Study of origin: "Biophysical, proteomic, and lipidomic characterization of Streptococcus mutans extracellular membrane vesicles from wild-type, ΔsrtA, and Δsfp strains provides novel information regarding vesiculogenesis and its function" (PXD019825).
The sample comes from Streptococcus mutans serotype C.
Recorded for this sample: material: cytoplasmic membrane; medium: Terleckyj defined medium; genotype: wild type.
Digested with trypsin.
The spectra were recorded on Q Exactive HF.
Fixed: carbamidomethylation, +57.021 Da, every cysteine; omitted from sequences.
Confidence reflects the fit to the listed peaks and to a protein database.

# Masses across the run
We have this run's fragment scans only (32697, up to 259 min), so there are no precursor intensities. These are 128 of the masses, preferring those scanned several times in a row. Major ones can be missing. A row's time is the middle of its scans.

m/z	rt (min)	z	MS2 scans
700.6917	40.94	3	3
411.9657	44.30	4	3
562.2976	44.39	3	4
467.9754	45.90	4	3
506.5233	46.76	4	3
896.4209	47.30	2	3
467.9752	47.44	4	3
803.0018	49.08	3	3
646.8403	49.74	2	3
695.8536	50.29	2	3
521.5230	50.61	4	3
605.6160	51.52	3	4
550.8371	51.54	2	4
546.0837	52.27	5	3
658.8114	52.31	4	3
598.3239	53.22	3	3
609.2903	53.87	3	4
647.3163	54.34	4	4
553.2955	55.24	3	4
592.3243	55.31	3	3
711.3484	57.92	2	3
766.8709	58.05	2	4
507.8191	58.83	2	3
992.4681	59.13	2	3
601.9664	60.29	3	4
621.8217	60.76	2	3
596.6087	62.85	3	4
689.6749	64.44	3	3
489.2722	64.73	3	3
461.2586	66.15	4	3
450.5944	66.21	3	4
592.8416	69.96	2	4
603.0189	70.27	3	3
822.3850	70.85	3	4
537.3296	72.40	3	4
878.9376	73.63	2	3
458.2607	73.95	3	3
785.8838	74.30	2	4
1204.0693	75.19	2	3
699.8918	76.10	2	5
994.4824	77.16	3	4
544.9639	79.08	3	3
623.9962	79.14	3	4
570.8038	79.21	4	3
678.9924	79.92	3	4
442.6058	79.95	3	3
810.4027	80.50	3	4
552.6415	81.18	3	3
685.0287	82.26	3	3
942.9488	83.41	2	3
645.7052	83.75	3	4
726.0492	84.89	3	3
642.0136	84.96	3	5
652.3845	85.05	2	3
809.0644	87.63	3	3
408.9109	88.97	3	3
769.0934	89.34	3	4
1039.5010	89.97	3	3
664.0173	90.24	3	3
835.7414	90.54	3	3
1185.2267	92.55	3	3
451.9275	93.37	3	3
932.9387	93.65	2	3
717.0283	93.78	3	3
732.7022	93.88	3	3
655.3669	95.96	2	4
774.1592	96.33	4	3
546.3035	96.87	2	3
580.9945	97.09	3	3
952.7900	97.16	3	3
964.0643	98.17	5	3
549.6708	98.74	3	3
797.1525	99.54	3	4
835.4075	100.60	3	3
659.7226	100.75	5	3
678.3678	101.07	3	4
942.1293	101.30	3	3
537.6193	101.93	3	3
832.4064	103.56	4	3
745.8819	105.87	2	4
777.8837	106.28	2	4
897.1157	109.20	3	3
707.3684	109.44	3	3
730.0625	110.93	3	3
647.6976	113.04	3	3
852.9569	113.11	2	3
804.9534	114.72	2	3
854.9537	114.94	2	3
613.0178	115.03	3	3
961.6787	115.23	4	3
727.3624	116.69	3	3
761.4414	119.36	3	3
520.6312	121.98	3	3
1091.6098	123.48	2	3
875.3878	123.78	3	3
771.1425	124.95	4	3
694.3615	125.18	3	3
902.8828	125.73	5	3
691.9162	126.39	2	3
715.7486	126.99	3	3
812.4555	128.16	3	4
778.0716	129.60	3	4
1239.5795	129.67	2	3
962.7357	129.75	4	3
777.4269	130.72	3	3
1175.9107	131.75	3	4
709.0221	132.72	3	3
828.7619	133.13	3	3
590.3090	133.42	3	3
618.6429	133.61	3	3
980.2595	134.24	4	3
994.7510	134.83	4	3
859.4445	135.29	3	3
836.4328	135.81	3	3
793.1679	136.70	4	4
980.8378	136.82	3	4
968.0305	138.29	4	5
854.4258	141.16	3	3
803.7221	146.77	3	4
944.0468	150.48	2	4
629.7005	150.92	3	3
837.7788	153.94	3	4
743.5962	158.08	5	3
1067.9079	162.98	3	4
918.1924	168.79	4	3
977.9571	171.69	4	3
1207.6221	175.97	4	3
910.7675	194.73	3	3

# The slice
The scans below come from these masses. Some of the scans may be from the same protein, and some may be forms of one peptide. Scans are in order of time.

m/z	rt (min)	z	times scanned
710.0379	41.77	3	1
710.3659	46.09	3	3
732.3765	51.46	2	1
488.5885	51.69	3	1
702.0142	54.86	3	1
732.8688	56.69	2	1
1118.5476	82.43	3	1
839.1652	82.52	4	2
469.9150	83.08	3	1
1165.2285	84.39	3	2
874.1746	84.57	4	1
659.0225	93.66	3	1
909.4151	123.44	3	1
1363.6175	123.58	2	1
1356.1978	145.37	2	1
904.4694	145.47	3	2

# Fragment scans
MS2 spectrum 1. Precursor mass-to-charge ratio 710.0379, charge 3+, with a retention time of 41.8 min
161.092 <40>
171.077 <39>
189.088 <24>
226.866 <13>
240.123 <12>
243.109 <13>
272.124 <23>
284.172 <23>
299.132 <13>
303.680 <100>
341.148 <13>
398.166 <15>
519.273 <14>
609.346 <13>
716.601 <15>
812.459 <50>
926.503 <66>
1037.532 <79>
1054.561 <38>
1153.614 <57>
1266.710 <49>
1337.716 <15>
Call: STTSAQNTALVQNGGSLTLHK
Est. probability: 90%
From: Adhesin (IGS65_004350, A0AAX1K4J4)
Fragment ions: 161.092 -> a2, 171.077 -> b2-H2O, 189.088 -> b2, 243.109 -> int. QN, 272.124 -> b3-H2O, 284.172 -> y2, 519.273 -> y10-NH3++, 812.459 -> y8, 926.503 -> y9, 1037.532 -> y10-NH3, 1054.561 -> y10, 1266.710 -> y12

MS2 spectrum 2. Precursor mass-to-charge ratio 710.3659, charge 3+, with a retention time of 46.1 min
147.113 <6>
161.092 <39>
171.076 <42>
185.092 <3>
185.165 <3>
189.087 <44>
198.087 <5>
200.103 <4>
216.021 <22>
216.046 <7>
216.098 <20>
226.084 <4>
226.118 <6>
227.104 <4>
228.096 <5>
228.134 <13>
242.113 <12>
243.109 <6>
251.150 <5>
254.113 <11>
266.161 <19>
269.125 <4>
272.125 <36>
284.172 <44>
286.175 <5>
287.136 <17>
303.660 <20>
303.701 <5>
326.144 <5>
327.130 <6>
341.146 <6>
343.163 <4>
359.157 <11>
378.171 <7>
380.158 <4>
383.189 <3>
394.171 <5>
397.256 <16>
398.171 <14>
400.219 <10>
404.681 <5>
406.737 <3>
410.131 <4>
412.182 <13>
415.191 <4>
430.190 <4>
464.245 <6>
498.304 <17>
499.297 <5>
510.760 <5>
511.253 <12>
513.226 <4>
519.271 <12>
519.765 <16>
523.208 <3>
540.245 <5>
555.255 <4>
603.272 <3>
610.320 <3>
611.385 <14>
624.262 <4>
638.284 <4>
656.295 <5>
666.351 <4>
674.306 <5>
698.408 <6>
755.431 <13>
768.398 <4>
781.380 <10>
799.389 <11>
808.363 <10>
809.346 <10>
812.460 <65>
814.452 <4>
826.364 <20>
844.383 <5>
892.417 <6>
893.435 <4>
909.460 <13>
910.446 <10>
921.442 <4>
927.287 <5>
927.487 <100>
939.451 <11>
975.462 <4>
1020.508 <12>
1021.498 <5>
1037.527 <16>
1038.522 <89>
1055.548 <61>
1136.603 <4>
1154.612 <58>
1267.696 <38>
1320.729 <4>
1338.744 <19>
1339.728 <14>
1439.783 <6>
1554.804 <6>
Against scan 1, this peptide measures about 0.98 Da heavier. Shared peaks include scan 1's b2, y2 and y8. Shifted by that mass: scan 1's y9 to 927.487, y10 to 1055.548, y12 to 1267.696.
Call: STTSAQNTALVQN[+0.9840]GGSLTLHK
Est. probability: 99%
From: Adhesin (IGS65_004350, A0AAX1K4J4)
Fragment ions: 147.113 -> y1, 161.092 -> a2, 171.076 -> b2-H2O, 189.087 -> b2, 198.087 -> int. NT-H2O, 200.103 -> int. AQ, 216.098 -> int. NT, 228.134 -> int. VQ, 243.109 -> int. QN, 251.150 -> int. LH, 266.161 -> y2-H2O, 269.125 -> int. SAQ-H2O, 272.125 -> b3-H2O, 284.172 -> y2, 286.175 -> int. TAL, 287.136 -> int. SAQ, 343.163 -> int. VQN[+0.9840], 359.157 -> b4-H2O, 397.256 -> y3, 400.219 -> int. NTAL, 406.737 -> y8++, 415.191 -> int. AQNT, 430.190 -> b5-H2O, 464.245 -> y9++, 498.304 -> y4, 519.271 -> y10-H2O++, 519.765 -> y10-NH3++, 611.385 -> y5, 698.408 -> y6, 755.431 -> y7, 768.398 -> y15-H2O++, 812.460 -> y8, 844.383 -> b9-H2O, 927.487 -> y9, 975.462 -> b10, 1037.527 -> y10-H2O, 1038.522 -> y10-NH3, 1055.548 -> y10, 1136.603 -> y11-H2O, 1154.612 -> y11, 1267.696 -> y12, 1320.729 -> y13-H2O, 1338.744 -> y13, 1439.783 -> y14

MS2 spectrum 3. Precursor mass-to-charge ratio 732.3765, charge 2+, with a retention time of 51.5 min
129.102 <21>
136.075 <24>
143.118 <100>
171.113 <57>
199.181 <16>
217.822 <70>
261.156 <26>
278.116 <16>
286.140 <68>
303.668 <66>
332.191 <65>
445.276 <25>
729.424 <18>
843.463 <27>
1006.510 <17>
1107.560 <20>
Call: GLDATYNGNIIANK
Est. probability: 99%
From: Adhesin (IGS65_004350, A0AAX1K4J4)
Fragment ions: 129.102 -> y1-H2O, 136.075 -> Imm-Y, 143.118 -> a2, 171.113 -> b2, 261.156 -> y2, 286.140 -> b3, 332.191 -> y3, 445.276 -> y4, 729.424 -> y7, 843.463 -> y8, 1107.560 -> y10

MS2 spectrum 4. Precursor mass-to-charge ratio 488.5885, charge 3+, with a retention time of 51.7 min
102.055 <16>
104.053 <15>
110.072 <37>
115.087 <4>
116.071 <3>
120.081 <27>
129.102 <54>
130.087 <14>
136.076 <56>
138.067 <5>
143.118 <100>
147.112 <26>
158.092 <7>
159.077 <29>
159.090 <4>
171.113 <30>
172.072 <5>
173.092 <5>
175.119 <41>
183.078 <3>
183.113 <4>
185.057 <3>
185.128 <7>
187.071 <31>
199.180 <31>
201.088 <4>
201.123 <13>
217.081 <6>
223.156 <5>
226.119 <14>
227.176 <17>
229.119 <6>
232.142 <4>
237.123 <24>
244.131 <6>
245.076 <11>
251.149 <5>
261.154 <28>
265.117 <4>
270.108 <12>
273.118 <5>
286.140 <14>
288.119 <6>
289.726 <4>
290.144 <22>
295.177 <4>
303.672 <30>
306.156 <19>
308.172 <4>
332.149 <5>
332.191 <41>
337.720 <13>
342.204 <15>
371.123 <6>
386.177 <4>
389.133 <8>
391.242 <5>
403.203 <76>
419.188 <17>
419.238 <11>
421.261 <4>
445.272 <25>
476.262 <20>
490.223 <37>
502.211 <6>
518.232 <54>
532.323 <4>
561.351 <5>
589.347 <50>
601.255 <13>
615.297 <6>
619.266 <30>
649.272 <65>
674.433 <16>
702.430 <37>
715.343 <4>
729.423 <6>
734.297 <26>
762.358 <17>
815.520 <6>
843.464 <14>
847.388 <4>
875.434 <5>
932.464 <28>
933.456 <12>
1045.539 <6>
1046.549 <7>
The same neutral mass as scan 3, at another charge and at about the same time. Recurring here: scan 3's b2, b3, y2, y3, y4, y7 and y8.
Call: GLDATYNGNIIANK
Est. probability: 99%
From: Adhesin (IGS65_004350, A0AAX1K4J4)
Fragment ions: 129.102 -> y1-H2O, 130.087 -> y1-NH3, 136.076 -> Imm-Y, 143.118 -> a2, 147.112 -> y1, 171.113 -> b2, 244.131 -> y2-NH3, 261.154 -> y2, 270.108 -> int. DAT-H2O, 286.140 -> b3, 288.119 -> int. DAT, 332.191 -> y3, 445.272 -> y4, 729.423 -> y7, 843.464 -> y8
Probable co-eluting peptide: IPAHIGIIMDGNGR, 3+, precursor 488.60. Ions: 175.119 -> y1, 403.203 -> y4, 419.238 -> b4, 518.232 -> y5, 532.323 -> b5, 589.347 -> b6, 649.272 -> y6, 702.430 -> b7, 762.358 -> y7, 875.434 -> y8, 932.464 -> y9, 1045.539 -> y10

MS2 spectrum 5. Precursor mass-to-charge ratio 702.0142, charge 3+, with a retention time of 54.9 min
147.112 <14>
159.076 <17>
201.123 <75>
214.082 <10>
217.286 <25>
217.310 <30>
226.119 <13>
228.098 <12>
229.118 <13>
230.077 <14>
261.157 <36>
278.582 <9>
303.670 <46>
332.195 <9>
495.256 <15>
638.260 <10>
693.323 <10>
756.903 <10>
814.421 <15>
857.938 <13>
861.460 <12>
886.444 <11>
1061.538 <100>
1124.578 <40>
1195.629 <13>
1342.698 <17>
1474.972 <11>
Call: ASSSGSN[+0.9840]GIFATDKATIYANK
Est. probability: 98%
From: Adhesin (IGS65_004350, A0AAX1K4J4)
Fragment ions: 147.112 -> y1, 159.076 -> b2, 228.098 -> b3-H2O, 261.157 -> y2, 332.195 -> y3, 495.256 -> y4, 756.903 -> y14++, 814.421 -> y15++, 857.938 -> y16++, 886.444 -> y17++, 1124.578 -> y10, 1195.629 -> y11, 1342.698 -> y12

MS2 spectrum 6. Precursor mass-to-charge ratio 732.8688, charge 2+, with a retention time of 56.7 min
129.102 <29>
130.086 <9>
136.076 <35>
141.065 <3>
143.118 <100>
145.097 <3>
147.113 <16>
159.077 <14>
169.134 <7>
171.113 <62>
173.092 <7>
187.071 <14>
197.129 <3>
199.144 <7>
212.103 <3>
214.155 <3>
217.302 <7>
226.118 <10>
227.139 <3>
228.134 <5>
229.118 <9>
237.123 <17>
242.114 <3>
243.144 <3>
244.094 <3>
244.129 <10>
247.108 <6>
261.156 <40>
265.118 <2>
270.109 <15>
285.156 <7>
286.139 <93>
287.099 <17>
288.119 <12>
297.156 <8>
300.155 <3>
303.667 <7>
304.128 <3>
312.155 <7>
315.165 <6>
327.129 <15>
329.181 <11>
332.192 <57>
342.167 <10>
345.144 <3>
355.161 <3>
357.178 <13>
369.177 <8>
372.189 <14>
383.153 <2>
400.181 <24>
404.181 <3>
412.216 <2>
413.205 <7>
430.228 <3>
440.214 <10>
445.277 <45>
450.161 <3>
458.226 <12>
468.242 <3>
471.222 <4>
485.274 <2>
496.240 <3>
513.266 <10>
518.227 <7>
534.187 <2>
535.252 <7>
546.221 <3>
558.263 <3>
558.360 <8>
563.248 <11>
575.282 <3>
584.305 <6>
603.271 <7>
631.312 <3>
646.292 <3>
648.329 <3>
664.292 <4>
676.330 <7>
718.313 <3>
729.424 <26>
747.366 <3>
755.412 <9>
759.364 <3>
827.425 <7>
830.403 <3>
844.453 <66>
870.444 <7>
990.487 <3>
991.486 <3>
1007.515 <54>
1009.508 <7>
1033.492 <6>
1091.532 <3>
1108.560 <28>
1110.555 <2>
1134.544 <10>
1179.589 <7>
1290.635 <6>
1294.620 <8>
Compared with scan 4, the neutral mass is about 0.98 Da heavier. Recurring here: that scan's b2, b3, y1, y2, y3, y4 and y7. Shifted by that mass: that scan's y8 to 844.453.
Call: GLDATYN[+0.9840]GNIIANK
Est. probability: 98%
From: Adhesin (IGS65_004350, A0AAX1K4J4)
Fragment ions: 129.102 -> y1-H2O, 130.086 -> y1-NH3, 136.076 -> Imm-Y, 143.118 -> a2, 145.097 -> int. AT-CO, 147.113 -> y1, 159.077 -> int. DA-CO, 171.113 -> b2, 173.092 -> int. AT, 187.071 -> int. DA, 228.134 -> int. NI, 229.118 -> int. LD, 237.123 -> int. TY-CO, 243.144 -> y2-H2O, 244.129 -> y2-NH3, 247.108 -> int. TY-H2O, 261.156 -> y2, 265.118 -> int. TY, 270.109 -> int. DAT-H2O, 285.156 -> int. GNI, 286.139 -> b3, 287.099 -> int. N[+0.9840]GN, 288.119 -> int. DAT, 300.155 -> int. LDA, 315.165 -> y3-NH3, 329.181 -> a4, 332.192 -> y3, 357.178 -> b4, 400.181 -> int. N[+0.9840]GNI, 430.228 -> a5, 440.214 -> b5-H2O, 445.277 -> y4, 450.161 -> int. YN[+0.9840]GN, 458.226 -> b5, 558.360 -> y5, 603.271 -> b6-H2O, 729.424 -> y7, 827.425 -> y8-NH3, 844.453 -> y8, 990.487 -> y9-NH3, 991.486 -> y9-NH3 isotope, 1007.515 -> y9, 1091.532 -> y10-NH3, 1108.560 -> y10, 1294.620 -> y12

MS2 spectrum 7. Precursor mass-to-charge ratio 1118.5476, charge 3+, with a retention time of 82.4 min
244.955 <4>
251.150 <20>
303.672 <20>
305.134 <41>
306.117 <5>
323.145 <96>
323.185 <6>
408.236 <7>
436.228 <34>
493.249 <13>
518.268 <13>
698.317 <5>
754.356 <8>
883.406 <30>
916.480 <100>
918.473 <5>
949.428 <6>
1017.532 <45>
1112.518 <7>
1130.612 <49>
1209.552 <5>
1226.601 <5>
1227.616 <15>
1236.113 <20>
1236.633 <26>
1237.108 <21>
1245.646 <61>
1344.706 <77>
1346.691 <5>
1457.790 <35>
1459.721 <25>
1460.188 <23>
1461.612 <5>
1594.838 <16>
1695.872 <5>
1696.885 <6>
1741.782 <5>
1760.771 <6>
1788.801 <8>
Call: NAHIGFNEPGTAFSSQTHLVDLTPSTIAANSR
Est. probability: 90%
From: Glucosamine-6-phosphate deaminase (nagB, Q8DV70)
Fragment ions: 251.150 -> int. HI, 305.134 -> b3-H2O, 306.117 -> b3-NH3, 323.145 -> b3, 408.236 -> a4, 436.228 -> b4, 493.249 -> b5, 518.268 -> y5, 754.356 -> b7, 883.406 -> b8, 916.480 -> y9, 1017.532 -> y10, 1112.518 -> b21++, 1130.612 -> y11, 1209.552 -> b12, 1227.616 -> y12-H2O, 1236.113 -> y24++, 1245.646 -> y12, 1344.706 -> y13, 1457.790 -> y14, 1459.721 -> y28++, 1594.838 -> y15, 1695.872 -> y16, 1696.885 -> y16 isotope, 1741.782 -> b17-H2O

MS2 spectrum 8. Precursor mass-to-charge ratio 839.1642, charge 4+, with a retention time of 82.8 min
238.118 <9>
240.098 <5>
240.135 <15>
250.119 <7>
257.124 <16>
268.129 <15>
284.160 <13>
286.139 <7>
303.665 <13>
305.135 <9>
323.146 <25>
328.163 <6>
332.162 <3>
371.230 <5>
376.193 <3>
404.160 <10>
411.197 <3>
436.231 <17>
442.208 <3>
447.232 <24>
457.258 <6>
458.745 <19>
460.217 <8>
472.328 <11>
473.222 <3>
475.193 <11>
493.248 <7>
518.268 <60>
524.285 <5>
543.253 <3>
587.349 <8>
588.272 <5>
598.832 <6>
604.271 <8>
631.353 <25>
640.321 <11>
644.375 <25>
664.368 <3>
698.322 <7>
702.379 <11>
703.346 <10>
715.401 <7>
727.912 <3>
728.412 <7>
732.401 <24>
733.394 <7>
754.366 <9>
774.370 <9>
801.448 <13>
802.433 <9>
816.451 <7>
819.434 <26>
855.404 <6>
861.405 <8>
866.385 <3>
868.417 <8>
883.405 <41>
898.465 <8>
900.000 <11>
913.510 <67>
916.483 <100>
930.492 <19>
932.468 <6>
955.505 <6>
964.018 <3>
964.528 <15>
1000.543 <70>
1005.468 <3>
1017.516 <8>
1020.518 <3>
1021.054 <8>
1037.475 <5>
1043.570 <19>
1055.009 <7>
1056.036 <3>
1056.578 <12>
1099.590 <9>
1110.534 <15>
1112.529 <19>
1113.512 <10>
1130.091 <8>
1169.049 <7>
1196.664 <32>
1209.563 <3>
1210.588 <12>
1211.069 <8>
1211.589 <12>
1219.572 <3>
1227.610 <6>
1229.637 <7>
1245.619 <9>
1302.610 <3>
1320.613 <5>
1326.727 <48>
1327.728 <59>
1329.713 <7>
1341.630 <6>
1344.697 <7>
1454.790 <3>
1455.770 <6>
The same neutral mass as scan 7, at another charge and at about the same time. Recurring here: that scan's b8, b12, b21++, y5, y9, y10, y12 and y13.
Call: NAHIGFNEPGTAFSSQTHLVDLTPSTIAANSR
Est. probability: 99%
From: Glucosamine-6-phosphate deaminase (nagB, Q8DV70)
Fragment ions: 257.124 -> int. AAN, 268.129 -> int. TPS-H2O, 286.139 -> int. TPS, 305.135 -> b3-H2O, 323.146 -> b3, 376.193 -> y3, 436.231 -> b4, 442.208 -> b8++, 447.232 -> y4, 458.745 -> y9++, 493.248 -> b5, 518.268 -> y5, 631.353 -> y6, 640.321 -> b6, 732.401 -> y7, 754.366 -> b7, 819.434 -> y8, 855.404 -> a8, 866.385 -> b8-NH3, 883.405 -> b8, 898.465 -> y9-H2O, 916.483 -> y9, 1005.468 -> b19++, 1017.516 -> y10, 1037.475 -> b10, 1055.009 -> b20++, 1112.529 -> b21++, 1169.049 -> b22++, 1209.563 -> b12, 1210.588 -> b23-H2O++, 1211.069 -> b23-NH3++, 1219.572 -> b23++, 1227.610 -> y12-H2O, 1245.619 -> y12, 1302.610 -> b25-H2O++, 1326.727 -> y13-H2O, 1327.728 -> y13-H2O isotope, 1344.697 -> y13

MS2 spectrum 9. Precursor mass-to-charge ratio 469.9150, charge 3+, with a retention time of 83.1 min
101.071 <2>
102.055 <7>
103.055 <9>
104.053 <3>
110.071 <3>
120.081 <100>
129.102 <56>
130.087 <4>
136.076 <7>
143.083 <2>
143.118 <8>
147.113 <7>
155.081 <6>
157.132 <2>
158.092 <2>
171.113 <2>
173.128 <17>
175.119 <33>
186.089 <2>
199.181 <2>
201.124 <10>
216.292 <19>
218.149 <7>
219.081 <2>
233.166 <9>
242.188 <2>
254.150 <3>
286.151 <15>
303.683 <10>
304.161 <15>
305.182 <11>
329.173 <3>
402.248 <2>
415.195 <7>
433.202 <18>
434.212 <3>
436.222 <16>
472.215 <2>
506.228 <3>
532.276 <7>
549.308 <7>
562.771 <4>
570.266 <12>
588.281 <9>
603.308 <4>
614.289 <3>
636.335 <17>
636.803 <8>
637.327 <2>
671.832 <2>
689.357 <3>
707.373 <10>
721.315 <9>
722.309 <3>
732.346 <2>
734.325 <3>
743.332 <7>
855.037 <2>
Call: QAISMGLASIMSAK
Est. probability: 99%
From: Glucosamine-6-phosphate deaminase (nagB, Q8DV70)
Fragment ions: 101.071 -> a1, 104.053 -> Imm-M, 129.102 -> y1-H2O, 130.087 -> y1-NH3, 147.113 -> y1, 201.124 -> y2-NH3, 218.149 -> y2, 305.182 -> y3, 436.222 -> y4, 532.276 -> y5-NH3, 549.308 -> y5, 570.266 -> b6-H2O, 588.281 -> b6, 636.335 -> y6, 689.357 -> y7-H2O, 707.373 -> y7

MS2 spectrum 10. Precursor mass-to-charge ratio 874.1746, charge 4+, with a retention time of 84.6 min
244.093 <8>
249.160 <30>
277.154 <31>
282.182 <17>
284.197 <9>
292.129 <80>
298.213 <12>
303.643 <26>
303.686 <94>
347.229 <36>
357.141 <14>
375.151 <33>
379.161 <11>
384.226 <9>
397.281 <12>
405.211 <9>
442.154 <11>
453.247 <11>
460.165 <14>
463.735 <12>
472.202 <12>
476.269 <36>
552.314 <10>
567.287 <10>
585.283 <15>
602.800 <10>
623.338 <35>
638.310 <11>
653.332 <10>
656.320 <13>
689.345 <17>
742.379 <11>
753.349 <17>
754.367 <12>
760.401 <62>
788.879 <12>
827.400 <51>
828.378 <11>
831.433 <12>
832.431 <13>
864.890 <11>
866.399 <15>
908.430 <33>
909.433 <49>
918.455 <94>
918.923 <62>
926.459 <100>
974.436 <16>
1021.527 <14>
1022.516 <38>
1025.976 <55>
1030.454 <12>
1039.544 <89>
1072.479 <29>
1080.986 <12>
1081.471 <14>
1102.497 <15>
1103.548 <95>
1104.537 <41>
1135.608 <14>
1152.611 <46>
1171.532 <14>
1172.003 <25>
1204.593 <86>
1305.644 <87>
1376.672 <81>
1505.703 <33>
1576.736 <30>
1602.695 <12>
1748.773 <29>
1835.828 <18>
Call: TASDPIANGVIIYQSQSGDAEATTGQSAHFELSK
Est. probability: 99%
From: Adhesin (IGS65_004350, A0AAX1K4J4)
Fragment ions: 244.093 -> int. GDA, 249.160 -> int. IY-CO, 277.154 -> int. IY, 282.182 -> int. PIA, 292.129 -> int. YQ, 347.229 -> y3, 357.141 -> b4-H2O, 375.151 -> b4, 379.161 -> int. YQS, 405.211 -> int. IYQ, 453.247 -> int. PIANG, 472.202 -> b5, 476.269 -> y4, 552.314 -> int. PIANGV, 567.287 -> b6-H2O, 585.283 -> b6, 602.800 -> y11++, 623.338 -> y5, 638.310 -> b7-H2O, 653.332 -> y12++, 656.320 -> b7, 742.379 -> y6-H2O, 753.349 -> b8-NH3, 760.401 -> y6, 788.879 -> y15++, 827.400 -> b9, 831.433 -> y7, 832.431 -> y7 isotope, 866.399 -> y17-NH3++, 908.430 -> b10-H2O, 909.433 -> b10-NH3, 918.455 -> y8, 926.459 -> b10, 1021.527 -> b11-H2O, 1022.516 -> b11-NH3, 1025.976 -> y20++, 1039.544 -> b11, 1080.986 -> y21-H2O++, 1081.471 -> y21-NH3++, 1103.548 -> y10, 1135.608 -> b12-NH3, 1152.611 -> b12, 1171.532 -> y22++, 1204.593 -> y11, 1305.644 -> y12, 1376.672 -> y13, 1505.703 -> y14, 1576.736 -> y15, 1835.828 -> y18

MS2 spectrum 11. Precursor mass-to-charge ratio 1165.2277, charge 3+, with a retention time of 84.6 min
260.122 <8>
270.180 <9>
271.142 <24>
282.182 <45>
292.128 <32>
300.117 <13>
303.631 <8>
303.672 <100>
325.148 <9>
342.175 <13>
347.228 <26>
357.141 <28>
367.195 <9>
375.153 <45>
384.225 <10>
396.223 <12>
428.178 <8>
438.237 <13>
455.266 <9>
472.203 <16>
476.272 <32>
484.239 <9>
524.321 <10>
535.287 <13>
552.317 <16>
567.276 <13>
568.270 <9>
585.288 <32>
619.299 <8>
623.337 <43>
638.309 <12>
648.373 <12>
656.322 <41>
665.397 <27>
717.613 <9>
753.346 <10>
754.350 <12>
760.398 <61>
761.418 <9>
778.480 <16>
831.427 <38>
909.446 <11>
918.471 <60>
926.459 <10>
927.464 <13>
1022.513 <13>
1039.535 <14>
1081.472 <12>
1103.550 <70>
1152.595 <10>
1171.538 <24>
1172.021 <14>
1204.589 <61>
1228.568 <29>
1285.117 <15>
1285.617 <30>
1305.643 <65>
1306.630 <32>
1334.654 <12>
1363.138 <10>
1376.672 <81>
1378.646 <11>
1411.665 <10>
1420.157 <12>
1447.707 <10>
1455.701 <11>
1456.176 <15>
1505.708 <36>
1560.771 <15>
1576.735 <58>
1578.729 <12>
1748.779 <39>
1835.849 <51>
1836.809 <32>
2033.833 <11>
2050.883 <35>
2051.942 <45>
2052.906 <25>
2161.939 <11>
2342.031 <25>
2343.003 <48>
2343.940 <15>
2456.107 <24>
The same neutral mass as scan 10, at another charge and at about the same time. Recurring here: that scan's y10, y11, y12, y13, y14, y15, y18 and y22++.
Call: TASDPIANGVIIYQSQSGDAEATTGQSAHFELSK
Est. probability: 99%
From: Adhesin (IGS65_004350, A0AAX1K4J4)
Fragment ions: 260.122 -> b3, 270.180 -> int. GVI, 271.142 -> int. NGV, 282.182 -> int. PIA, 292.128 -> int. YQ, 300.117 -> int. SDP, 342.175 -> int. ANGV, 347.228 -> y3, 357.141 -> b4-H2O, 375.153 -> b4, 384.225 -> int. NGVI, 396.223 -> int. PIAN, 472.203 -> b5, 476.272 -> y4, 552.317 -> int. PIANGV, 567.276 -> b6-H2O, 585.288 -> b6, 623.337 -> y5, 638.309 -> b7-H2O, 656.322 -> b7, 753.346 -> b8-NH3, 760.398 -> y6, 831.427 -> y7, 909.446 -> b10-NH3, 918.471 -> y8, 926.459 -> b10, 1022.513 -> b11-NH3, 1039.535 -> b11, 1081.472 -> y21-NH3++, 1103.550 -> y10, 1171.538 -> y22++, 1204.589 -> y11, 1305.643 -> y12, 1376.672 -> y13, 1505.708 -> y14, 1576.735 -> y15, 1748.779 -> y17, 1835.849 -> y18, 2161.939 -> y21-NH3, 2342.031 -> y22

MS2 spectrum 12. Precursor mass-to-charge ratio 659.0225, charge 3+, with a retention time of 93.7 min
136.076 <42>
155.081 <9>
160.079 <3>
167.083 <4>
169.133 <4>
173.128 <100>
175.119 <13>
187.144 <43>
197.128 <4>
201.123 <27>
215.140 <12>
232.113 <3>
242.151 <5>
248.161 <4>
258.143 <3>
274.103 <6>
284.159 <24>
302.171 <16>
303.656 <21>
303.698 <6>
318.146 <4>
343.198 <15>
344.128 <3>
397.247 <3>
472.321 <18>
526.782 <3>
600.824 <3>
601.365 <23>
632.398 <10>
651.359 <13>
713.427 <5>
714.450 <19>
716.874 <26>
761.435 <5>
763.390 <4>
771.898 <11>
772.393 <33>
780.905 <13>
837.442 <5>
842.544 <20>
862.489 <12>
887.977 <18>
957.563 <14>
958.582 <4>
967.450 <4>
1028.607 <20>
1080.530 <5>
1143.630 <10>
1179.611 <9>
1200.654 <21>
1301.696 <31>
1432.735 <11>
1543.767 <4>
Call: SITIQMTGDADKIEALIR
Est. probability: 99%
From: Acetolactate synthase small subunit (ilvN, A0AAX1K0Z2)
Fragment ions: 173.128 -> a2, 175.119 -> y1, 187.144 -> int. IT-CO, 197.128 -> int. IT-H2O, 201.123 -> b2, 215.140 -> int. IT, 242.151 -> int. IQ, 274.103 -> int. TGD, 284.159 -> b3-H2O, 302.171 -> b3, 343.198 -> int. TIQ, 397.247 -> b4-H2O, 472.321 -> y4, 600.824 -> y11++, 601.365 -> y5, 651.359 -> y12++, 714.450 -> y6, 716.874 -> y13++, 771.898 -> y14-H2O++, 772.393 -> y14-NH3++, 780.905 -> y14++, 837.442 -> y15++, 842.544 -> y7, 887.977 -> y16++, 957.563 -> y8, 1028.607 -> y9, 1143.630 -> y10, 1200.654 -> y11, 1301.696 -> y12, 1432.735 -> y13, 1543.767 -> y14-NH3

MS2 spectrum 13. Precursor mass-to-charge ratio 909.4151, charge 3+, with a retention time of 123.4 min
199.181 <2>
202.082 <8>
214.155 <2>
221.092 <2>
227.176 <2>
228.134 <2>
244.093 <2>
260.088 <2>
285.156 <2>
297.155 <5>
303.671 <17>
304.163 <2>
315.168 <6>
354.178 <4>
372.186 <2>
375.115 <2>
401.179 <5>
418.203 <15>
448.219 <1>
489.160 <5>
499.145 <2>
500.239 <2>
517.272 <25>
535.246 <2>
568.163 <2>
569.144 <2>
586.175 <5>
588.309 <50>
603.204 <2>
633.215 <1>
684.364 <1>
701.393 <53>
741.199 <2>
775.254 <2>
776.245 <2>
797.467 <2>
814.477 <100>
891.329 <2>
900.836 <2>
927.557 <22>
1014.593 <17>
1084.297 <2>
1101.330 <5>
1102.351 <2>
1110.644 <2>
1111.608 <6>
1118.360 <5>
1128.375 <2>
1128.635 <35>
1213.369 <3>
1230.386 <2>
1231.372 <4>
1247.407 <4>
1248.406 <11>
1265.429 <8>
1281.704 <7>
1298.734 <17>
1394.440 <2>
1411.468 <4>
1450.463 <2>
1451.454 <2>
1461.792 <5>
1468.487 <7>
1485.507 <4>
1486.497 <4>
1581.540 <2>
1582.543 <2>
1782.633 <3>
Call: SGDDNNGDNDNFYGINSILLAVNER
Est. probability: 99%
From: Adhesin (IGS65_004350, A0AAX1K4J4)
Fragment ions: 199.181 -> int. IL-CO, 202.082 -> int. NS, 221.092 -> int. YG, 227.176 -> int. IL, 228.134 -> int. IN, 244.093 -> int. NE, 260.088 -> b3, 285.156 -> int. GIN, 297.155 -> int. INS-H2O, 304.163 -> y2, 315.168 -> int. INS, 372.186 -> int. GINS, 375.115 -> b4, 401.179 -> y3-NH3, 418.203 -> y3, 448.219 -> int. YGIN, 489.160 -> b5, 500.239 -> y4-NH3, 517.272 -> y4, 586.175 -> b6-NH3, 588.309 -> y5, 603.204 -> b6, 684.364 -> y6-NH3, 701.393 -> y6, 775.254 -> b8, 814.477 -> y7, 927.557 -> y8, 1014.593 -> y9, 1101.330 -> b11-NH3, 1111.608 -> y10-NH3, 1118.360 -> b11, 1128.635 -> y10, 1247.407 -> b12-H2O, 1248.406 -> b12-NH3, 1265.429 -> b12, 1281.704 -> y12-NH3, 1298.734 -> y12, 1411.468 -> b13-NH3, 1461.792 -> y13, 1468.487 -> b14-NH3, 1485.507 -> b14, 1782.633 -> b17-NH3

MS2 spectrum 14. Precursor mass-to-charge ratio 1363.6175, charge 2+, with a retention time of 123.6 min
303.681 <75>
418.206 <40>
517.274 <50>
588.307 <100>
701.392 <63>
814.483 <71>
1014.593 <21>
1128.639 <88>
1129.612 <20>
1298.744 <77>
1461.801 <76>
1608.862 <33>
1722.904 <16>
Same neutral mass as scan 13, at another charge and at about the same time. Recurring here: that scan's y4, y5, y6, y7, y9, y10, y12 and y13.
Call: SGDDNNGDNDNFYGINSILLAVNER
Est. probability: 90%
From: Adhesin (IGS65_004350, A0AAX1K4J4)
Fragment ions: 418.206 -> y3, 517.274 -> y4, 588.307 -> y5, 701.392 -> y6, 814.483 -> y7, 1014.593 -> y9, 1128.639 -> y10, 1298.744 -> y12, 1461.801 -> y13, 1608.862 -> y14, 1722.904 -> y15

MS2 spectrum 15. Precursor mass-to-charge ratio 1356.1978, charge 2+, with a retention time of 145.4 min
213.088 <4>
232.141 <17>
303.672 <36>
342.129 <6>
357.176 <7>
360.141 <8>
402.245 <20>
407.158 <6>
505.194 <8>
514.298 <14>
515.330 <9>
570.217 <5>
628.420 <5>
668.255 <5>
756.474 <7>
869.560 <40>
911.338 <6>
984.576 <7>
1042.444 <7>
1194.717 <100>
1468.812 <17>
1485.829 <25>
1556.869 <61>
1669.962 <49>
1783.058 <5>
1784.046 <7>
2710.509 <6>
Call: ETEYYDQILAQYPIDLQILGIGR
Est. probability: 99%
From: Glucosamine-6-phosphate deaminase (nagB, Q8DV70)
Fragment ions: 213.088 -> b2-H2O, 232.141 -> y2, 342.129 -> b3-H2O, 357.176 -> int. DQI, 360.141 -> b3, 402.245 -> y4, 407.158 -> int. YDQ, 505.194 -> b4-H2O, 515.330 -> y5, 570.217 -> int. YYDQ, 628.420 -> y6, 668.255 -> b5-H2O, 756.474 -> y7, 869.560 -> y8, 911.338 -> b7-H2O, 984.576 -> y9, 1042.444 -> b8, 1194.717 -> y11, 1468.812 -> y13-NH3, 1485.829 -> y13, 1556.869 -> y14, 1669.962 -> y15, 1783.058 -> y16, 1784.046 -> y16 isotope

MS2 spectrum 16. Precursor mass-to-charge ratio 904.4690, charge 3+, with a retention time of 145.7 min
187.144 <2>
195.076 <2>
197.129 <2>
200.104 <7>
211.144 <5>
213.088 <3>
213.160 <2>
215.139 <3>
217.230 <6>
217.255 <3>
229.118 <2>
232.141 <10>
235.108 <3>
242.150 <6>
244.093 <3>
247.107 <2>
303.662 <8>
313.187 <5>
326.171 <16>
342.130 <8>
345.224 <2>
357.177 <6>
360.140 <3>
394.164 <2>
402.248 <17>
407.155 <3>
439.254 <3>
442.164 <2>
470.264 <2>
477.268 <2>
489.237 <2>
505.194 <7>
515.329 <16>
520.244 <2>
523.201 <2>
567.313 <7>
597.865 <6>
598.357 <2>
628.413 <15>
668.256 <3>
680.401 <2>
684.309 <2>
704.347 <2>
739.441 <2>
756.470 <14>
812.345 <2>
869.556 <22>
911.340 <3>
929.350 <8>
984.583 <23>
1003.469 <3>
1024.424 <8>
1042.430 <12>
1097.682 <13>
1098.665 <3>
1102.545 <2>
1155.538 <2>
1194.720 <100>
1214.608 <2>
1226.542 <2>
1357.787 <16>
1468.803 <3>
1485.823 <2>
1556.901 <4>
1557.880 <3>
The same neutral mass as scan 15, in a different charge state and at about the same time. Recurring here: that scan's y5, y6, y7, y8, y9, y11, y13 and y14.
Call: ETEYYDQILAQYPIDLQILGIGR
Est. probability: 99%
From: Glucosamine-6-phosphate deaminase (nagB, Q8DV70)
Fragment ions: 200.104 -> int. AQ, 211.144 -> int. PI, 213.088 -> b2-H2O, 229.118 -> int. ID, 232.141 -> y2, 242.150 -> int. QI, 244.093 -> int. DQ, 313.187 -> int. LAQ, 326.171 -> int. PID, 342.130 -> b3-H2O, 345.224 -> y3, 357.177 -> int. DQI, 360.140 -> b3, 402.248 -> y4, 407.155 -> int. YDQ, 439.254 -> int. PIDL, 442.164 -> int. YYD, 470.264 -> int. DQIL, 489.237 -> int. YPID, 505.194 -> b4-H2O, 515.329 -> y5, 520.244 -> int. YDQI, 523.201 -> b4, 567.313 -> int. PIDLQ, 597.865 -> y11++, 628.413 -> y6, 668.256 -> b5-H2O, 680.401 -> int. PIDLQI, 739.441 -> y7-NH3, 756.470 -> y7, 869.556 -> y8, 911.340 -> b7-H2O, 929.350 -> b7, 984.583 -> y9, 1024.424 -> b8-H2O, 1042.430 -> b8, 1097.682 -> y10, 1155.538 -> b9, 1194.720 -> y11, 1226.542 -> b10, 1357.787 -> y12, 1468.803 -> y13-NH3, 1485.823 -> y13, 1556.901 -> y14

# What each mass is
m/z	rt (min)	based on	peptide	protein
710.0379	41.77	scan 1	STTSAQNTALVQNGGSLTLHK	Adhesin (A0AAX1K4J4)
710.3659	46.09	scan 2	STTSAQNTALVQN[+0.9840]GGSLTLHK	Adhesin (A0AAX1K4J4)
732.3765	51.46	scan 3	GLDATYNGNIIANK	Adhesin (A0AAX1K4J4)
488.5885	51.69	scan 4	GLDATYNGNIIANK	Adhesin (A0AAX1K4J4)
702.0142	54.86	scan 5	ASSSGSN[+0.9840]GIFATDKATIYANK	Adhesin (A0AAX1K4J4)
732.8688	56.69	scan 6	GLDATYN[+0.9840]GNIIANK	Adhesin (A0AAX1K4J4)
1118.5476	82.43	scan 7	NAHIGFNEPGTAFSSQTHLVDLTPSTIAANSR	nagB
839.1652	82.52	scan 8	NAHIGFNEPGTAFSSQTHLVDLTPSTIAANSR	nagB
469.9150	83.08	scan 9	QAISMGLASIMSAK	nagB
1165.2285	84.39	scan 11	TASDPIANGVIIYQSQSGDAEATTGQSAHFELSK	Adhesin (A0AAX1K4J4)
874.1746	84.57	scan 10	TASDPIANGVIIYQSQSGDAEATTGQSAHFELSK	Adhesin (A0AAX1K4J4)
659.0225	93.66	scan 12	SITIQMTGDADKIEALIR	ilvN
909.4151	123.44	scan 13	SGDDNNGDNDNFYGINSILLAVNER	Adhesin (A0AAX1K4J4)
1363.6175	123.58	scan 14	SGDDNNGDNDNFYGINSILLAVNER	Adhesin (A0AAX1K4J4)
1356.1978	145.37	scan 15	ETEYYDQILAQYPIDLQILGIGR	nagB
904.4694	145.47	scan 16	ETEYYDQILAQYPIDLQILGIGR	nagB

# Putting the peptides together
- Scans 1, 2, 3, 4, 5, 6, 10, 11, 13 and 14: 5 peptides of Adhesin (IGS65_004350, A0AAX1K4J4). These scans cover residues 82-102, 108-132, 144-164, 176-189 and 272-305 of its 518 residues.
- Scans 7, 8, 9, 15 and 16: 3 peptides of Glucosamine-6-phosphate deaminase (nagB, Q8DV70). These scans cover residues 105-159 and 170-183 of its 233 residues.